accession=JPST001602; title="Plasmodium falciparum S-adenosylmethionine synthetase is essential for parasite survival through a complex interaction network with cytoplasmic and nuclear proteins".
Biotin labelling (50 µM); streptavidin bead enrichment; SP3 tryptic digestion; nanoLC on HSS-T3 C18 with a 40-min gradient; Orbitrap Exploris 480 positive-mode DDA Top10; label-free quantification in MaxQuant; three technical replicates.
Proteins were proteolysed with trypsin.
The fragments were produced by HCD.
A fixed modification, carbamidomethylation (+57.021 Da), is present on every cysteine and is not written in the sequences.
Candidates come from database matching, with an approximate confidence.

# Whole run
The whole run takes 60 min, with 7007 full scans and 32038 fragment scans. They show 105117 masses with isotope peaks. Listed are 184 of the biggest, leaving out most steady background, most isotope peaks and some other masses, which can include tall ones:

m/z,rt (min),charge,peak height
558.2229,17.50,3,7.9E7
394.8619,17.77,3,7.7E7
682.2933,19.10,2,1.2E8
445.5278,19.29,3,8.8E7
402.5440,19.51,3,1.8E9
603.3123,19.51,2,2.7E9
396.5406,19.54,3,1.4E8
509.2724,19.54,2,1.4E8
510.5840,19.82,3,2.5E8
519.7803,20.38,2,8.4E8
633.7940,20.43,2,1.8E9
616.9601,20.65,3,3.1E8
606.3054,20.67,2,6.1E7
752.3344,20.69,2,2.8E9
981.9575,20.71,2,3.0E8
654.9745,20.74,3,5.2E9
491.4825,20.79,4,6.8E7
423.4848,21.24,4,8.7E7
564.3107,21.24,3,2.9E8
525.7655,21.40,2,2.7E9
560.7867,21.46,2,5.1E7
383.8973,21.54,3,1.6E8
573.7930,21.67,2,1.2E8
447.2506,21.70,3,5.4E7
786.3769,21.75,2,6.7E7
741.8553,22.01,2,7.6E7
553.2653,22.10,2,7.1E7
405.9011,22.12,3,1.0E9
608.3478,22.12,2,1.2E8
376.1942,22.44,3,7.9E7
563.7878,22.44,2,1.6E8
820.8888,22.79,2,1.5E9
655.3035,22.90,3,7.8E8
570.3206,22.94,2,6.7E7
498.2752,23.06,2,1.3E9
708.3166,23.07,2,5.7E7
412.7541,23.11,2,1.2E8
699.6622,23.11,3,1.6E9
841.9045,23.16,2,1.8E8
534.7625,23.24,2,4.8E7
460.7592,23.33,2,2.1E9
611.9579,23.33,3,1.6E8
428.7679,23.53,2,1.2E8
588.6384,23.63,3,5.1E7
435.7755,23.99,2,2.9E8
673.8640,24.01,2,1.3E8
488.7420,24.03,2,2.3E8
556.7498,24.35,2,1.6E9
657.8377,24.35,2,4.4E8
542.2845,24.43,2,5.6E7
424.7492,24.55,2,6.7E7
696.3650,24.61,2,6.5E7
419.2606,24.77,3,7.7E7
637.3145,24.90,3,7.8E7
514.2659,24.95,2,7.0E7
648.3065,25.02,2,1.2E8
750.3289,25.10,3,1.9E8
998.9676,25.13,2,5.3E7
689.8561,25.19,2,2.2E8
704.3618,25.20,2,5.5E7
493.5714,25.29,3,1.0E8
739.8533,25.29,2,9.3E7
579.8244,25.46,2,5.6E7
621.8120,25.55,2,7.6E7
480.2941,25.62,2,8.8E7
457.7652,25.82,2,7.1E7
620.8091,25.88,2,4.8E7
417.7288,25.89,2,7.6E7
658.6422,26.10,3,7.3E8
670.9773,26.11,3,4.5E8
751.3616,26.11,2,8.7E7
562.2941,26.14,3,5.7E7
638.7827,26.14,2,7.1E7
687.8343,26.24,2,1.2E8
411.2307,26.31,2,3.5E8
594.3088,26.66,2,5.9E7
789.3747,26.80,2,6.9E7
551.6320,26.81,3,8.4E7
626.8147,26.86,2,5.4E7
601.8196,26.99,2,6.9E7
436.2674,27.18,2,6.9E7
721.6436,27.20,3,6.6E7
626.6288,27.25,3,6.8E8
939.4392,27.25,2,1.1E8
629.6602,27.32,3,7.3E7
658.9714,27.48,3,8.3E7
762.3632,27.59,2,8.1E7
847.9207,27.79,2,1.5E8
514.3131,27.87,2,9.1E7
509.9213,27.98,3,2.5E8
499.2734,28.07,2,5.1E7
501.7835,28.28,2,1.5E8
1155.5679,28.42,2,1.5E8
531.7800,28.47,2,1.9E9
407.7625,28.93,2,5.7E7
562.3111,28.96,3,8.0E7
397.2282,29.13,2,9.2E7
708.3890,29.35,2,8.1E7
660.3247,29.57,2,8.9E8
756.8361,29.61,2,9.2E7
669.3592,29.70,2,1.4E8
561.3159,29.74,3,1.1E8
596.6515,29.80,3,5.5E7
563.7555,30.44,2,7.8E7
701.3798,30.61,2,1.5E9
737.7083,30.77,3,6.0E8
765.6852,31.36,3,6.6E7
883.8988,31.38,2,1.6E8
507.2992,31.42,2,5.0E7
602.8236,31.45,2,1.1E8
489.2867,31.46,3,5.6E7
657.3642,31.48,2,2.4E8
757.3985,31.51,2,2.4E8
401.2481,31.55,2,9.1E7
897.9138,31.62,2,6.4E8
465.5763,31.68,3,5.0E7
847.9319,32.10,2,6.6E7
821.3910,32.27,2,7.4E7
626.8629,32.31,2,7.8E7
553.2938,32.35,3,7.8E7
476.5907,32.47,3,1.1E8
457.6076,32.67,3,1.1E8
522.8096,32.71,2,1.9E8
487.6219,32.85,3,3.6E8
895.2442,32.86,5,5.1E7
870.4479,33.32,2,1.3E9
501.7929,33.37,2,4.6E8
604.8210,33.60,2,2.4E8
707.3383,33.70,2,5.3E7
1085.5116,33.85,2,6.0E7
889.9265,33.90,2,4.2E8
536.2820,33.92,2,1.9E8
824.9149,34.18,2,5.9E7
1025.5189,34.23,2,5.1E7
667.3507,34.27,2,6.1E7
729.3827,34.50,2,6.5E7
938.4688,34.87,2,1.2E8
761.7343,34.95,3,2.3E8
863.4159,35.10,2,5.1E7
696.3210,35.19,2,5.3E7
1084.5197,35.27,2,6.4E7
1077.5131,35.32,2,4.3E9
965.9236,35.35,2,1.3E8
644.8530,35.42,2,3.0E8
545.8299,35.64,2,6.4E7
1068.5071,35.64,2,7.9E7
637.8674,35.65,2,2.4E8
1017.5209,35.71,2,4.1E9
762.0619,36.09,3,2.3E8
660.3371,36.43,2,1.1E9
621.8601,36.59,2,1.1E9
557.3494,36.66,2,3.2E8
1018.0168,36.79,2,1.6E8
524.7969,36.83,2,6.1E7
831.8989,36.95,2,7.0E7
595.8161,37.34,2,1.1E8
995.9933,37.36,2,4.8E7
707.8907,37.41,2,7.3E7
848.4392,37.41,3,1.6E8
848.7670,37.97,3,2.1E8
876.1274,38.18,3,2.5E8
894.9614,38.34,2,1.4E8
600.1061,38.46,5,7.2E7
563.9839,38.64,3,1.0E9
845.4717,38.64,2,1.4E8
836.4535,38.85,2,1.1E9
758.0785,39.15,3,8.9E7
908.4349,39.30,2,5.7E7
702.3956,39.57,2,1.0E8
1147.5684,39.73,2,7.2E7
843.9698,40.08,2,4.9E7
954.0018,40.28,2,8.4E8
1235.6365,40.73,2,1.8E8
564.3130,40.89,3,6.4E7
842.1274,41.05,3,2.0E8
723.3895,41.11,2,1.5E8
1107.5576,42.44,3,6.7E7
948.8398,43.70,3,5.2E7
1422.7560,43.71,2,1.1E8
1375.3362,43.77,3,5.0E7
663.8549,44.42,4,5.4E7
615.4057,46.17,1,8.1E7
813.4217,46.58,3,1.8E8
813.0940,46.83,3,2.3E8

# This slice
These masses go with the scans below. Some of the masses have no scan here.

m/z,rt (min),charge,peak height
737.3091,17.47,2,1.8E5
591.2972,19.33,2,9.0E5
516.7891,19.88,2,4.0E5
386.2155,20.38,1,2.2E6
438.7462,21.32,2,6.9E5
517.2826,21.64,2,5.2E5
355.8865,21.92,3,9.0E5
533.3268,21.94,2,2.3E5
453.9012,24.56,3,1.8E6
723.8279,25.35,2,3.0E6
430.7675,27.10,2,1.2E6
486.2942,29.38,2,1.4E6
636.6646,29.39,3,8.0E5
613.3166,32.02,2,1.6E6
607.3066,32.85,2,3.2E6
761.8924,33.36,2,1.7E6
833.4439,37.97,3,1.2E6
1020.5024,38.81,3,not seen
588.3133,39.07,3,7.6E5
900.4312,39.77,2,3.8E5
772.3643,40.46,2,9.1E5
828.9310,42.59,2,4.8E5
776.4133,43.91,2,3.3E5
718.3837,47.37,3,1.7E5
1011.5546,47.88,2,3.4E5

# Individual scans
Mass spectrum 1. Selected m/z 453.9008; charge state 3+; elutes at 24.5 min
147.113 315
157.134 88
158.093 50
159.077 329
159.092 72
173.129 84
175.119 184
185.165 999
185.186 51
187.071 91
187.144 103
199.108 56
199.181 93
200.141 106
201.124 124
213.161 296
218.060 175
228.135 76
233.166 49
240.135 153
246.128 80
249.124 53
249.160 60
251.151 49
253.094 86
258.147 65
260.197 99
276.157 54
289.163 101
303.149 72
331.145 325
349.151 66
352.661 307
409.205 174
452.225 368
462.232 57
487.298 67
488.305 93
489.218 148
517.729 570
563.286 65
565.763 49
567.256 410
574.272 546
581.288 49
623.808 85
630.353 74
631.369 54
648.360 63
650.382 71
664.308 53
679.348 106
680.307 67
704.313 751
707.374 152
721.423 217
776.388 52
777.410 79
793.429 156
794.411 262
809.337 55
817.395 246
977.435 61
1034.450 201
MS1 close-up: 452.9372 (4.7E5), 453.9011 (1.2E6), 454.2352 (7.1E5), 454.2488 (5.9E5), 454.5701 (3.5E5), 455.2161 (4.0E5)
Proposed sequence: IVLGCIHDYGGR (prob. 0.99)
Marked peaks:
158.093	y1-NH3
175.119	y1
185.165	a2
213.161	b2
218.060	int GC
251.151	int IH
253.094	int HD
289.163	y3
331.145	int LGC
352.661	y6 2+
409.205	y7 2+
452.225	y4
489.218	y8 2+
517.729	y9 2+
565.763	y10-NH3 2+
567.256	y5
574.272	y10 2+
623.808	y11 2+
704.313	y6
817.395	y7
977.435	y8
1034.450	y9

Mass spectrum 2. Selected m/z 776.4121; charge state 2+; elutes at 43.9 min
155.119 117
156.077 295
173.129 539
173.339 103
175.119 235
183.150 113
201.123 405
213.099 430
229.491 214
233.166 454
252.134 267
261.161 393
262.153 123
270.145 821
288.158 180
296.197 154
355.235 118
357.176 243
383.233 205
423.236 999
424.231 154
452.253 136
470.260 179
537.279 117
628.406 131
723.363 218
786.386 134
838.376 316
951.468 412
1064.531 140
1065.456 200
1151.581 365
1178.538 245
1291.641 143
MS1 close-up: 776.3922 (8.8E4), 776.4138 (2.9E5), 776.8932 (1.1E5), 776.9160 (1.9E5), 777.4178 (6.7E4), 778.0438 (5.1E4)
Proposed sequence: ISSISLLDWNPLGH (prob. 0.99)
Marked peaks:
156.077	y1
173.129	a2
201.123	b2
213.099	y2
270.145	b3-H2O
288.158	b3
383.233	b4-H2O
423.236	y4
470.260	b5-H2O
537.279	y5
723.363	y6
838.376	y7
951.468	y8
1151.581	y10

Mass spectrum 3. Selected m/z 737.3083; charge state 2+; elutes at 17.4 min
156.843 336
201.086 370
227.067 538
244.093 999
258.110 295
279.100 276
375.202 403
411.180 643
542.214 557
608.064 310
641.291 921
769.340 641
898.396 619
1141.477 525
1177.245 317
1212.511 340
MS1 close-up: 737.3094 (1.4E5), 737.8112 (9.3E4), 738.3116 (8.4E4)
Proposed sequence: LHCMVQEQDAEN (prob. 0.99)
Marked peaks:
201.086	int AE
244.093	y2-H2O
258.110	int QE
411.180	b3
542.214	b4
641.291	b5
769.340	b6
898.396	b7
1141.477	b9
1212.511	b10

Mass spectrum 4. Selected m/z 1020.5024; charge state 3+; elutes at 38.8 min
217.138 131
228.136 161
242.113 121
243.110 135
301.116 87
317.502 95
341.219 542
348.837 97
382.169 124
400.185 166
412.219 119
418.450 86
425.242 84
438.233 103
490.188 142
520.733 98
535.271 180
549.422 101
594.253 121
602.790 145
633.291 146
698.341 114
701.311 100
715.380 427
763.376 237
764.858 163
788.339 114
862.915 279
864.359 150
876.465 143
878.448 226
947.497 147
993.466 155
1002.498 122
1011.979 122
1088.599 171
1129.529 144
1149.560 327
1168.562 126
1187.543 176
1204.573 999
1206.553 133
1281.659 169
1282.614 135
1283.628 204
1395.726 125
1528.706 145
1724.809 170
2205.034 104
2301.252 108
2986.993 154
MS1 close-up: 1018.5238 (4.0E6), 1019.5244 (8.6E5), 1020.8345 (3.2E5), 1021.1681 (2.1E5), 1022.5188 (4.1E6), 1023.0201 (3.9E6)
Proposed sequence: GPSGTPYEGGHFILDITIPNDYPYNPPK (prob. 0.90)
Marked peaks:
228.136	y4 2+
242.113	b3
341.219	y3
382.169	b5-H2O
400.185	b5
438.233	y4-NH3
520.733	b11 2+
594.253	b12 2+
602.790	y10 2+
698.341	y6-NH3
715.380	y6
764.858	b15 2+
862.915	b17-H2O 2+
878.448	y7
993.466	y8
1187.543	y10-NH3
1204.573	y10
1528.706	b15
1724.809	b17-H2O

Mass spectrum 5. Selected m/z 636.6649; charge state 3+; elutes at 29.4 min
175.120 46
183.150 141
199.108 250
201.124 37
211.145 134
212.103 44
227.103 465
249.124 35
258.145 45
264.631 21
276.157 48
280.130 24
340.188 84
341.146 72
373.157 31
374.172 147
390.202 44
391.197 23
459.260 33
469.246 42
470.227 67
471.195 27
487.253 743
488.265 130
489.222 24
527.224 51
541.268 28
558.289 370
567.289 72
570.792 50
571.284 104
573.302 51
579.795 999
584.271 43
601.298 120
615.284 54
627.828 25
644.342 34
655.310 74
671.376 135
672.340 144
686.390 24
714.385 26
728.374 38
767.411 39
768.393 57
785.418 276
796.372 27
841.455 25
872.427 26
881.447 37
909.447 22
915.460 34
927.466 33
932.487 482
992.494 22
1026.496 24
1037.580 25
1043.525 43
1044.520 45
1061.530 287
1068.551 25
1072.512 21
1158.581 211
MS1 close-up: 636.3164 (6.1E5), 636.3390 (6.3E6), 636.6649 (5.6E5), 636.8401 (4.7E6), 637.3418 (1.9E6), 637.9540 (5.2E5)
Proposed sequence: EVGVHEYLVNSLYTQR as its M+1 isotope (prob. 0.30)
Marked peaks:
175.120	y1
201.124	a2
258.145	a3
567.289	y4
570.792	b10 2+
767.411	y6
796.372	b7-H2O
881.447	y7
909.447	b8-H2O
927.466	b8

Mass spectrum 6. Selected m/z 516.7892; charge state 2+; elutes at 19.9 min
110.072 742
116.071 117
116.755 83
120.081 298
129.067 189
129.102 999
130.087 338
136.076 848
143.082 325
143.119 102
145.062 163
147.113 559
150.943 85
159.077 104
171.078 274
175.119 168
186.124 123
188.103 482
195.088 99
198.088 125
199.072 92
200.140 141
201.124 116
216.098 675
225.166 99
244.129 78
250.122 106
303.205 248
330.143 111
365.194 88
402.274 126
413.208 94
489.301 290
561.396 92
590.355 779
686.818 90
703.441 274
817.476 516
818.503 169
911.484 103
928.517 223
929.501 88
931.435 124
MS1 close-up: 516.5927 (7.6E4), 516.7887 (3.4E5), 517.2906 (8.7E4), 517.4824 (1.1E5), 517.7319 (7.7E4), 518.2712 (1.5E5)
Proposed sequence: NTNITSVGVK (prob. 0.99)
Marked peaks:
129.102	y1-H2O
130.087	y1-NH3
147.113	y1
188.103	a2
198.088	b2-H2O
199.072	b2-NH3
216.098	b2
244.129	int SVG
303.205	y3
330.143	b3
402.274	y4
489.301	y5
590.355	y6
703.441	y7
817.476	y8

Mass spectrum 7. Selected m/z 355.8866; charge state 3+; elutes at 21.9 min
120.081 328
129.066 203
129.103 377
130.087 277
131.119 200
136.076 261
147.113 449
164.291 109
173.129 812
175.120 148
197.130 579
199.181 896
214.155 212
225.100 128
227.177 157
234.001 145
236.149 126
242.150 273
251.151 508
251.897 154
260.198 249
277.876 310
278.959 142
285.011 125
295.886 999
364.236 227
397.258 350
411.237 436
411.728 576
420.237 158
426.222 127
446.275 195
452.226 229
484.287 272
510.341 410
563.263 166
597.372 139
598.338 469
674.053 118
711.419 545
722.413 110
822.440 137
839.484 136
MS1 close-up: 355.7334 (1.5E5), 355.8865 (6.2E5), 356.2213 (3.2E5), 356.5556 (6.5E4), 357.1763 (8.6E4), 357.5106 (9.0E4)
Proposed sequence: IIQINSHLK (prob. 0.99)
Marked peaks:
129.103	y1-H2O
130.087	y1-NH3
147.113	y1
199.181	a2
227.177	b2
260.198	y2
397.258	y3
411.237	y7-H2O 2+
411.728	y7-NH3 2+
420.237	y7 2+
452.226	int INSH
484.287	y4
598.338	y5
711.419	y6
822.440	y7-NH3
839.484	y7

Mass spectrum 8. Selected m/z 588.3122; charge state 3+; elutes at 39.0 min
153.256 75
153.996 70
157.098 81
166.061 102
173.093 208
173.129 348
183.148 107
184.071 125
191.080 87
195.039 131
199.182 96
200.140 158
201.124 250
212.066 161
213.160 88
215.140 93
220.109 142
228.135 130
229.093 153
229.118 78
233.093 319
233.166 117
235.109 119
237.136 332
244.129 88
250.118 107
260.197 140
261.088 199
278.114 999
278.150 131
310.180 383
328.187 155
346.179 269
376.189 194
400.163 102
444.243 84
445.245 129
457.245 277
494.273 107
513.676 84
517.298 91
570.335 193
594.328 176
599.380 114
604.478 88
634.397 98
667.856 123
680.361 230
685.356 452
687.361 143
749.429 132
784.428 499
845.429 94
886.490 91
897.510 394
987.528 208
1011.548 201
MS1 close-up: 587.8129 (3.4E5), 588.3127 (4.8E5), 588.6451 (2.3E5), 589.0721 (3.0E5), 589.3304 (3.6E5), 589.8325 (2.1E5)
Proposed sequence: NNSLFSITHDFINLK (prob. 0.90)
Marked peaks:
212.066	b2-NH3
229.093	b2
260.197	y2
494.273	y8 2+
594.328	y10 2+
634.397	y5
667.856	y11 2+
749.429	y6
886.490	y7
987.528	y8
Probable co-eluting peptide: YNIVDLFYK (2+, m/z 587.81): b2 278.114, y2 310.180, y3 457.245, y4 570.335, y5 685.356, y6 784.428, y7 897.510

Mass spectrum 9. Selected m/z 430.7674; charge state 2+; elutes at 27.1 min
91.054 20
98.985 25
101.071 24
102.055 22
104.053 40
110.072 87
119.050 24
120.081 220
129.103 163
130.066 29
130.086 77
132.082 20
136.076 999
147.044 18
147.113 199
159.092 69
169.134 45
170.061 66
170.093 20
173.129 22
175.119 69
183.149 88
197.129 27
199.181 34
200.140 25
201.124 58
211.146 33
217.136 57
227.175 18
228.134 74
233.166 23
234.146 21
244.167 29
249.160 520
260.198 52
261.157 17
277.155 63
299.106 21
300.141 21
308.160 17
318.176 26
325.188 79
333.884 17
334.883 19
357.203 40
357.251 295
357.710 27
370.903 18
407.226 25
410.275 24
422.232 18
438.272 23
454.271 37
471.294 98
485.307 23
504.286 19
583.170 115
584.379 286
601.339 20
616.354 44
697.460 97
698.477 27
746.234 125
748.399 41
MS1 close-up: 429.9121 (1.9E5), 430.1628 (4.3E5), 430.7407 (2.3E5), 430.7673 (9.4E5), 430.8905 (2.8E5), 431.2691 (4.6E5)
Proposed sequence: YIINPIK (prob. 0.99)
Marked peaks:
129.103	y1-H2O
130.086	y1-NH3
136.076	Y immonium
147.113	y1
183.149	int PI-CO
199.181	int II-CO
200.140	int IN-CO
211.146	int PI
227.175	int II
228.134	int IN
249.160	a2
260.198	y2
277.155	b2
325.188	int INP
357.251	y3
438.272	int IINP
454.271	y4-NH3
471.294	y4
504.286	b4
584.379	y5
601.339	b5
697.460	y6

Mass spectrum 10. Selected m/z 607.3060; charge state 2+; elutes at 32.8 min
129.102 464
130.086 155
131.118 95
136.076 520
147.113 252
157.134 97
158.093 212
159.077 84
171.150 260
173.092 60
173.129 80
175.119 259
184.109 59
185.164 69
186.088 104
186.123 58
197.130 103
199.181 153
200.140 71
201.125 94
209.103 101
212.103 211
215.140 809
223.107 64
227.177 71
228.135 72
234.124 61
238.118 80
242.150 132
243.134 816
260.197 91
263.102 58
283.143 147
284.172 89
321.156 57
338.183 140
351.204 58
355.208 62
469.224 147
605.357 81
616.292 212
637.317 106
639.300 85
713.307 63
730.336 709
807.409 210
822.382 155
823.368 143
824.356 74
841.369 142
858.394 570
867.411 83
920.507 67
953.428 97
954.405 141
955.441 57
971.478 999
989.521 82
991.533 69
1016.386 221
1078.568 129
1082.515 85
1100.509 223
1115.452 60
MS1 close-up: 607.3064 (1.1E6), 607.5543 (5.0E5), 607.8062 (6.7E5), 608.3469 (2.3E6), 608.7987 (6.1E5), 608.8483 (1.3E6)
Proposed sequence: LELQNFMYR (prob. 0.99)
Marked peaks:
136.076	Y immonium
158.093	y1-NH3
175.119	y1
215.140	a2
242.150	int LQ
243.134	b2
321.156	y2-NH3
338.183	y2
469.224	y3
616.292	y4
713.307	y5-NH3
730.336	y5
841.369	y6-NH3
858.394	y6
971.478	y7
1082.515	y8-H2O

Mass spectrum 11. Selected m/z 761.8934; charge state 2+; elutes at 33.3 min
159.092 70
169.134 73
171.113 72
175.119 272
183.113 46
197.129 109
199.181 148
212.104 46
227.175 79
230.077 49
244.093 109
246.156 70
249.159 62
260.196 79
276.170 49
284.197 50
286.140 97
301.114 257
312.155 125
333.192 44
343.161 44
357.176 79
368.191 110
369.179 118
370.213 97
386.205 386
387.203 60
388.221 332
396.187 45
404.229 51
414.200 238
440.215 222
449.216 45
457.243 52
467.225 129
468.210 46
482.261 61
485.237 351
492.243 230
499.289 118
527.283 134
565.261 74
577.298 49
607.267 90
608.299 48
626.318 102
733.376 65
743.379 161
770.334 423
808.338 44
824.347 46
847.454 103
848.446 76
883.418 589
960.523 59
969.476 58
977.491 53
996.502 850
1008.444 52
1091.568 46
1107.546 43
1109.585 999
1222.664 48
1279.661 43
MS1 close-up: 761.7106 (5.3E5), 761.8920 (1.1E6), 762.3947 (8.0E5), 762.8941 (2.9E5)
Proposed sequence: GADGIIIIYDTTDR (prob. 0.99)
Marked peaks:
171.113	int GI
175.119	y1
199.181	int II-CO
227.175	int II
244.093	b3
284.197	int GII
286.140	int DGI
301.114	b4
357.176	int ADGI
386.205	a5
396.187	b5-H2O
414.200	b5
492.243	y4
499.289	a6
527.283	b6
607.267	y5
733.376	y13 2+
770.334	y6
883.418	y7
996.502	y8
1091.568	y9-H2O
1109.585	y9
1222.664	y10

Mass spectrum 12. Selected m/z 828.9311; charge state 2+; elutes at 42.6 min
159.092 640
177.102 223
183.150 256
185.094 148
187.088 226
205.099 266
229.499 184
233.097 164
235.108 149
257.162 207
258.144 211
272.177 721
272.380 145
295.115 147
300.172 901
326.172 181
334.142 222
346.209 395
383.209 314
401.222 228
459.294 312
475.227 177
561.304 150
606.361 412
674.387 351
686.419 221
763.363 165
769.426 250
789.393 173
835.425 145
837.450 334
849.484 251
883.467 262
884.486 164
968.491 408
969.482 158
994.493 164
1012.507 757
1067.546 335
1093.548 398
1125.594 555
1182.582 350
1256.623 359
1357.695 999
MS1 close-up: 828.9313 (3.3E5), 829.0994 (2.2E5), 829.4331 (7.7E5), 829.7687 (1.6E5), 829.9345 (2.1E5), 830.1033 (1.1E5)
Proposed sequence: IWTMLENYFLAQK (prob. 0.99)
Marked peaks:
159.092	W immonium
205.099	int TM-CO
233.097	int TM
257.162	y2-H2O
258.144	y2-NH3
272.177	a2
300.172	b2
346.209	y3
383.209	b3-H2O
401.222	b3
459.294	y4
606.361	y5
769.426	y6
883.467	y7
994.493	y8-H2O
1012.507	y8
1125.594	y9
1256.623	y10
1357.695	y11

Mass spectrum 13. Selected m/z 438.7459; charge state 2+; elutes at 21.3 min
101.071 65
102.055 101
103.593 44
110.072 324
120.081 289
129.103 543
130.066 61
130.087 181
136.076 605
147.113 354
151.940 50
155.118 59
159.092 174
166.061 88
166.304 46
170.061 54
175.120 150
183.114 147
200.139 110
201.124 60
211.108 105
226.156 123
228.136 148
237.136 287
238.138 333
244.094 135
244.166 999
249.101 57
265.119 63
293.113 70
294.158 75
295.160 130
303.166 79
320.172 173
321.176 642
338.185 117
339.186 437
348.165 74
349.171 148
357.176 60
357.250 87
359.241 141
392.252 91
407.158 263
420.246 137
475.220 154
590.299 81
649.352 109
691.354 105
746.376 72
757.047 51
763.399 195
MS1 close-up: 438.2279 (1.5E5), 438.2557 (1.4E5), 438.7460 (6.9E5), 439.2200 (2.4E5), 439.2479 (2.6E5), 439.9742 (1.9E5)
Proposed sequence: LNEYIPK (prob. 0.99)
Marked peaks:
102.055	E immonium
129.103	y1-H2O
130.087	y1-NH3
136.076	Y immonium
147.113	y1
200.139	a2
211.108	b2-NH3
226.156	y2-H2O
228.136	b2
244.166	y2
357.176	b3
357.250	y3
407.158	int NEY
649.352	y5
746.376	y6-NH3
763.399	y6

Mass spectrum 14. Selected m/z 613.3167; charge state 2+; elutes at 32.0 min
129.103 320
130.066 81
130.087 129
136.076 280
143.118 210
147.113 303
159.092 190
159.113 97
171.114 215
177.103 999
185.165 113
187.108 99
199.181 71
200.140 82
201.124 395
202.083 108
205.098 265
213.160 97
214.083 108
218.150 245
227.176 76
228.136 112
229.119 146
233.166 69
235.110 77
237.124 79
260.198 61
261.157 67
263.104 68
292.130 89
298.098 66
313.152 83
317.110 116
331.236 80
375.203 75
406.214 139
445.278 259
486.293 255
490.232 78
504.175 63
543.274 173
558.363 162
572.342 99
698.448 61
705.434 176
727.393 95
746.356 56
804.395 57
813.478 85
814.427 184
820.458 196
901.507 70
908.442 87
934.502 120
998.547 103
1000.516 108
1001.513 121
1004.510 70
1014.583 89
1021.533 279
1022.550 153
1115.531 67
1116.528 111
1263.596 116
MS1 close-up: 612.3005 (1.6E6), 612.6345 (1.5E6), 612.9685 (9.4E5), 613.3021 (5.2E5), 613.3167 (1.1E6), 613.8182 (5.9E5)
Proposed sequence: GFSNDFINIAK (prob. 0.99)
Marked peaks:
129.103	y1-H2O
130.087	y1-NH3
147.113	y1
177.103	a2
200.140	y2-H2O
201.124	y2-NH3
202.083	int SN
205.098	b2
218.150	y2
228.136	int IN
235.110	int FS
263.104	int DF
292.130	b3
317.110	int SND
331.236	y3
375.203	int FIN
445.278	y4
490.232	int NDFI
504.175	b5-NH3
558.363	y5
705.434	y6
820.458	y7
934.502	y8
1004.510	y9-NH3
1021.533	y9

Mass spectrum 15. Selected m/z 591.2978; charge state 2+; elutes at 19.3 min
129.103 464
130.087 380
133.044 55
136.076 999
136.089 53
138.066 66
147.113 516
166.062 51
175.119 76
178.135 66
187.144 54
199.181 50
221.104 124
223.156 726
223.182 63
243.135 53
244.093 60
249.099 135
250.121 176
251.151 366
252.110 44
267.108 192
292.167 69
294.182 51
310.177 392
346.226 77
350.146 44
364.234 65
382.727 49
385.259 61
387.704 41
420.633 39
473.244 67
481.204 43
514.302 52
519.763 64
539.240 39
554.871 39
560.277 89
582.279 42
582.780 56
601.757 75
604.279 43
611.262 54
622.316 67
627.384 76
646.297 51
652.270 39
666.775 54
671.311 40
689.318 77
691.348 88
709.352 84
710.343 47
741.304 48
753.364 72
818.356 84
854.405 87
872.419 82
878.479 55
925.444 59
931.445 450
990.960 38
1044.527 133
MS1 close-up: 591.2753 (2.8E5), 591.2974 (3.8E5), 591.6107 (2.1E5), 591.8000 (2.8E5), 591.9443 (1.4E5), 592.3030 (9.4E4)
Proposed sequence: HIIEESYYK (prob. 0.99)
Marked peaks:
129.103	y1-H2O
130.087	y1-NH3
136.076	Y immonium
147.113	y1
223.156	a2
243.135	int IE
251.151	b2
292.167	y2-H2O
310.177	y2
346.226	b3-H2O
364.234	b3
473.244	y3
560.277	y4
582.780	precursor-NH3 2+
622.316	b5
671.311	y5-H2O
689.318	y5
691.348	b6-H2O
709.352	b6
818.356	y6
854.405	b7-H2O
872.419	b7
931.445	y7
1044.527	y8

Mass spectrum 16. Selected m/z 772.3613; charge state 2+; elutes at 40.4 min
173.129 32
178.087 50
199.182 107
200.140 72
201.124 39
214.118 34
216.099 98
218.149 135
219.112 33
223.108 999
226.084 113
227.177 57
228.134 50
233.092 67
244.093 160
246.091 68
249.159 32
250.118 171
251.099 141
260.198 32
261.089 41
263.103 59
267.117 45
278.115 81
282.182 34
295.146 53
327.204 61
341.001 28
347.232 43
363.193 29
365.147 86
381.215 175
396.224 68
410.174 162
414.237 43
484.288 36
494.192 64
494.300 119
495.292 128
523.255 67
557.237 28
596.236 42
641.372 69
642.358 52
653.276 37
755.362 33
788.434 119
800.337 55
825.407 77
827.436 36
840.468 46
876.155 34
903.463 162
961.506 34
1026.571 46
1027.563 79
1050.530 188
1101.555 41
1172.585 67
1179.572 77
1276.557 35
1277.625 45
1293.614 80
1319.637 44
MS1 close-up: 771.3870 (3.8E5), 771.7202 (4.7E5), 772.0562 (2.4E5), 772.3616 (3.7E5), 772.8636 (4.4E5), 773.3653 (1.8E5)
Proposed sequence: SYNEFDFFLYAK (prob. 0.99)
Marked peaks:
200.140	y2-H2O
201.124	y2-NH3
216.099	int NE-CO
218.149	y2
223.108	a2
226.084	int NE-H2O
233.092	b2-H2O
244.093	int NE
250.118	int YN-CO
251.099	b2
263.103	int FD
278.115	int YN
295.146	int FF
365.147	b3
381.215	y3
410.174	int FDF
494.192	b4
494.300	y4
523.255	int DFFL
557.237	int FDFF
641.372	y5
788.434	y6
903.463	y7
1050.530	y8
1179.572	y9
1293.614	y10

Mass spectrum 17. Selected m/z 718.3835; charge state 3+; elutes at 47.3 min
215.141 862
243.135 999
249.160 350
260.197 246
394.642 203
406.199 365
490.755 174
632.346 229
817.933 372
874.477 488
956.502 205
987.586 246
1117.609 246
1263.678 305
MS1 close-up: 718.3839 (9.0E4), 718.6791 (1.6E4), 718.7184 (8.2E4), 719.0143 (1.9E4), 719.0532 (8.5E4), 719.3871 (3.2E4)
Proposed sequence: LEYIEELFELIKEEDIK (prob. 0.90)
Marked peaks:
215.141	a2
243.135	b2
260.197	y2
406.199	b3
632.346	y10 2+
817.933	y13 2+
874.477	y7
987.586	y8
1263.678	y10

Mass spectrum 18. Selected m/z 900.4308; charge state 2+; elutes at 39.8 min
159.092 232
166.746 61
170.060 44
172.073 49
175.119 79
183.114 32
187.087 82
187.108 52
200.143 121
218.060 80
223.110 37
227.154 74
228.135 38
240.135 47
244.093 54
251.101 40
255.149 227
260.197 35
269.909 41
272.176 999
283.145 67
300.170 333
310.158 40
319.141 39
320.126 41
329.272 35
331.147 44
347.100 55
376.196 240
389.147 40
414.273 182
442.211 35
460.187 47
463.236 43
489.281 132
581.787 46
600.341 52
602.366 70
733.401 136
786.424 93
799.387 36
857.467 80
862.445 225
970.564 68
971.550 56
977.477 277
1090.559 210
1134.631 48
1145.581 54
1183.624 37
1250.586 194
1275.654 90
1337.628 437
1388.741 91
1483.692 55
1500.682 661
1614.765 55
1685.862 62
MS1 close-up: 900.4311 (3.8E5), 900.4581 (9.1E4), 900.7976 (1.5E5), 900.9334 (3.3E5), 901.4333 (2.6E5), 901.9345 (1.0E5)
Proposed sequence: WIYSCLDEMLISNR (prob. 0.99)
Marked peaks:
159.092	W immonium
175.119	y1
272.176	a2
300.170	b2
376.196	y3
463.236	b3
489.281	y4
602.366	y5
733.401	y6
862.445	y7
977.477	y8
1090.559	y9
1250.586	y10
1337.628	y11
1500.682	y12
Probable co-eluting peptide: LGCEVLGVSVDSQFTHLAWINTPR (3+, m/z 900.46): b3 331.147, b4 460.187, y6 786.424, y7 857.467

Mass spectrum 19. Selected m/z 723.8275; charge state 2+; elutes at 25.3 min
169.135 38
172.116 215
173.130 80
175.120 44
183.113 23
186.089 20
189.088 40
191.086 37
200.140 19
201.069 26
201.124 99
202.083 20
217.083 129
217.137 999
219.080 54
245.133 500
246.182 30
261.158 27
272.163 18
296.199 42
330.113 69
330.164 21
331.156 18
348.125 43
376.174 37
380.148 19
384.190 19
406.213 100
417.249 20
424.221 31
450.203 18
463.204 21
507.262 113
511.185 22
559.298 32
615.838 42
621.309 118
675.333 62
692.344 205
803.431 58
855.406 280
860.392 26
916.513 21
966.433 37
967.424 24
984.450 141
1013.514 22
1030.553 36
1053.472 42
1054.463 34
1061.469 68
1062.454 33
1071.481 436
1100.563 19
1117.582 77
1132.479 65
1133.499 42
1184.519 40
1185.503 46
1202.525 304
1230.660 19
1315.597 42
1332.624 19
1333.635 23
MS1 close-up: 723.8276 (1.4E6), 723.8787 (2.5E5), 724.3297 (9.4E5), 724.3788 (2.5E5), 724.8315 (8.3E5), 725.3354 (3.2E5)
Proposed sequence: MLMSEYANTCVK (prob. 0.99)
Marked peaks:
186.089	int AN
189.088	int SE-CO
191.086	int MS-CO
201.069	int MS-H2O
217.083	int SE
217.137	a2
219.080	int MS
245.133	b2
246.182	y2
330.113	int MSE-H2O
348.125	int MSE
376.174	b3
380.148	int SEY
406.213	y3
450.203	int YANT
463.204	b4
507.262	y4
511.185	int MSEY
621.309	y5
692.344	y6
855.406	y7
966.433	y8-H2O
967.424	y8-NH3
984.450	y8
1053.472	y9-H2O
1054.463	y9-NH3
1071.481	y9
1184.519	y10-H2O
1185.503	y10-NH3
1202.525	y10
1315.597	y11

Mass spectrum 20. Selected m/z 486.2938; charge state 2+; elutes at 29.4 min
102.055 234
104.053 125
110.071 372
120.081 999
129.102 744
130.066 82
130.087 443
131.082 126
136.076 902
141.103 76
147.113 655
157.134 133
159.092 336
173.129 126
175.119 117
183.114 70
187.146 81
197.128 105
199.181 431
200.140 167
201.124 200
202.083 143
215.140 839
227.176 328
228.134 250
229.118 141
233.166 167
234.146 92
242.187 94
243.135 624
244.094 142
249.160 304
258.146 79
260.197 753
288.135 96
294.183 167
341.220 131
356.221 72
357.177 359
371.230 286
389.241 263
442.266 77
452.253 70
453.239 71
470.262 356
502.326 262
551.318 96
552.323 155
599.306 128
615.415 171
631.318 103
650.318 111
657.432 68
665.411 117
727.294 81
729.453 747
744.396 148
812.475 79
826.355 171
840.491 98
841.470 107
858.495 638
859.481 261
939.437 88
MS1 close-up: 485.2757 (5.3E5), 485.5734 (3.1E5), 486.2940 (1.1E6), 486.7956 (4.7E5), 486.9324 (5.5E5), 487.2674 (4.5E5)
Proposed sequence: IENLIEIK (prob. 0.99)
Marked peaks:
102.055	E immonium
129.102	y1-H2O
130.087	y1-NH3
147.113	y1
199.181	int LI-CO
200.140	int NL-CO
215.140	a2
227.176	int LI
228.134	int NL
242.187	y2-H2O
243.135	b2
244.094	int EN
260.197	y2
341.220	int NLI
356.221	y6-H2O 2+
357.177	b3
371.230	y3-H2O
389.241	y3
442.266	a4
452.253	b4-H2O
453.239	b4-NH3
470.262	b4
502.326	y4
615.415	y5
729.453	y6
840.491	y7-H2O
841.470	y7-NH3
858.495	y7

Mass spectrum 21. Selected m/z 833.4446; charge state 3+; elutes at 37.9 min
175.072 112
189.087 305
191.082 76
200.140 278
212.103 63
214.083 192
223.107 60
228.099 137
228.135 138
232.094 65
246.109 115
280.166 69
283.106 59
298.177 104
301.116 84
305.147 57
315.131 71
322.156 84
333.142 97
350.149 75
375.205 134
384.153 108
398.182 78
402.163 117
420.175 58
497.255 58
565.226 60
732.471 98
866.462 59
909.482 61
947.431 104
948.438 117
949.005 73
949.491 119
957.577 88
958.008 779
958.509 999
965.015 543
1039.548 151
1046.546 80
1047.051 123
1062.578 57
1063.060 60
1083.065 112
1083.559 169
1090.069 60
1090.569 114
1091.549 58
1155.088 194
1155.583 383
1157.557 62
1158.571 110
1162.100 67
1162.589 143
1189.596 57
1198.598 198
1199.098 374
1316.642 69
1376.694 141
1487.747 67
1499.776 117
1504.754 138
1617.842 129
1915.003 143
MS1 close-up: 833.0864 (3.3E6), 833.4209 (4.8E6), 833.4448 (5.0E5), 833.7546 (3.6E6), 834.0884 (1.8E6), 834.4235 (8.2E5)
Proposed sequence: NLFPNWVKPSDNEPQPLLVYK (prob. 0.90)
Marked peaks:
200.140	a2
228.135	b2
375.205	b3
732.471	y6
957.577	y8
1062.578	y18 2+
1499.776	y13

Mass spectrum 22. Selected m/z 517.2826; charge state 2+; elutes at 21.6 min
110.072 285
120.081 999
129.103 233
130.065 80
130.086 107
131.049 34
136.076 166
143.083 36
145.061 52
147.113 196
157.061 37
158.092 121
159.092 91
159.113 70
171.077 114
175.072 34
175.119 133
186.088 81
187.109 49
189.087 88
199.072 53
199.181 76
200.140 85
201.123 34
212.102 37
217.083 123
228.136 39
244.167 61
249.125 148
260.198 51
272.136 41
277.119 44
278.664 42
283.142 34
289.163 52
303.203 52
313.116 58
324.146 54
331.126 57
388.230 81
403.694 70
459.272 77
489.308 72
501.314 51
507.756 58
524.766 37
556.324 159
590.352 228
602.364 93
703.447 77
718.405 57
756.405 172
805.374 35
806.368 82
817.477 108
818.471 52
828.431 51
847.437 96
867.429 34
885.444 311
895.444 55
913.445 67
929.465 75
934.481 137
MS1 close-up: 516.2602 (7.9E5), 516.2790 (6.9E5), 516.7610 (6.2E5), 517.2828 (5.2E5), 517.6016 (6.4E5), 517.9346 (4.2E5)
Relative to scan 6, this peptide measures about 0.99 Da heavier. Recurring here: scan 6's y1, y3, y5, y6, y7 and y8. Moved by the same mass: scan 6's b2 to 217.083, b3 to 331.126.
Proposed sequence: N[Deamidated]TNITSVGVK (prob. 0.90)
Marked peaks:
129.103	y1-H2O
130.086	y1-NH3
147.113	y1
189.087	a2
199.072	b2-H2O
217.083	b2
303.203	y3
313.116	b3-H2O
331.126	b3
489.308	y5
590.352	y6
703.447	y7
817.477	y8

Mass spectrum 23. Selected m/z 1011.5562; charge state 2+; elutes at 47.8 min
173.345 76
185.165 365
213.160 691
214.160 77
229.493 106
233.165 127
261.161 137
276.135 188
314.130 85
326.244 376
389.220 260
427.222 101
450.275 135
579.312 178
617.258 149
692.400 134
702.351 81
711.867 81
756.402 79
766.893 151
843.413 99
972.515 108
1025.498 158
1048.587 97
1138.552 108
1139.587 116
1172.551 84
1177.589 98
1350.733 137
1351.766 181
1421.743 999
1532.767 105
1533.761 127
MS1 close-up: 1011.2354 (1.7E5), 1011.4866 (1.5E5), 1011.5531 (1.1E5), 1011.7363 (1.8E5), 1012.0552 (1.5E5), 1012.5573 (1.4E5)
Proposed sequence: LVIFQPFENEIIEGFVK (prob. 0.99)
Marked peaks:
185.165	a2
213.160	b2
233.165	int IF-CO
261.161	int IF
276.135	int FQ
326.244	b3
389.220	int IFQ
450.275	y4
579.312	y5
617.258	int PFENE
692.400	y6
702.351	y12-H2O 2+
766.893	y13-NH3 2+
1048.587	y9
1177.589	y10
1421.743	y12
1532.767	y13-NH3
1533.761	y13-NH3 iso1

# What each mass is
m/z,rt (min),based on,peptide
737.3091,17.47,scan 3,LHCMVQEQDAEN
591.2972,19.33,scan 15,HIIEESYYK
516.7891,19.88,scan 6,NTNITSVGVK
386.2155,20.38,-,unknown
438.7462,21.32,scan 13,LNEYIPK
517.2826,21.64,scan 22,N[Deamidated]TNITSVGVK
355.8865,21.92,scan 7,IIQINSHLK
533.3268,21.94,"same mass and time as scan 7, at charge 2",IIQINSHLK
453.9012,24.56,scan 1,IVLGCIHDYGGR
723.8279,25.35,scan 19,MLMSEYANTCVK
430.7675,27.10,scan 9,YIINPIK
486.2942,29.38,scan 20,IENLIEIK
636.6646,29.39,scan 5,EVGVHEYLVNSLYTQR as its M+1 isotope (only a guess)
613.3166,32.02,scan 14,GFSNDFINIAK
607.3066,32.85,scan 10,LELQNFMYR
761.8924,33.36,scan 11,GADGIIIIYDTTDR
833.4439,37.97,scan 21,NLFPNWVKPSDNEPQPLLVYK
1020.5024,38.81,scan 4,GPSGTPYEGGHFILDITIPNDYPYNPPK
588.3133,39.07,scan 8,NNSLFSITHDFINLK
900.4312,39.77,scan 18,WIYSCLDEMLISNR
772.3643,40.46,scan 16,SYNEFDFFLYAK
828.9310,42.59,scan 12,IWTMLENYFLAQK
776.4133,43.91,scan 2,ISSISLLDWNPLGH
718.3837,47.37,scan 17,LEYIEELFELIKEEDIK
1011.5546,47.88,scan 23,LVIFQPFENEIIEGFVK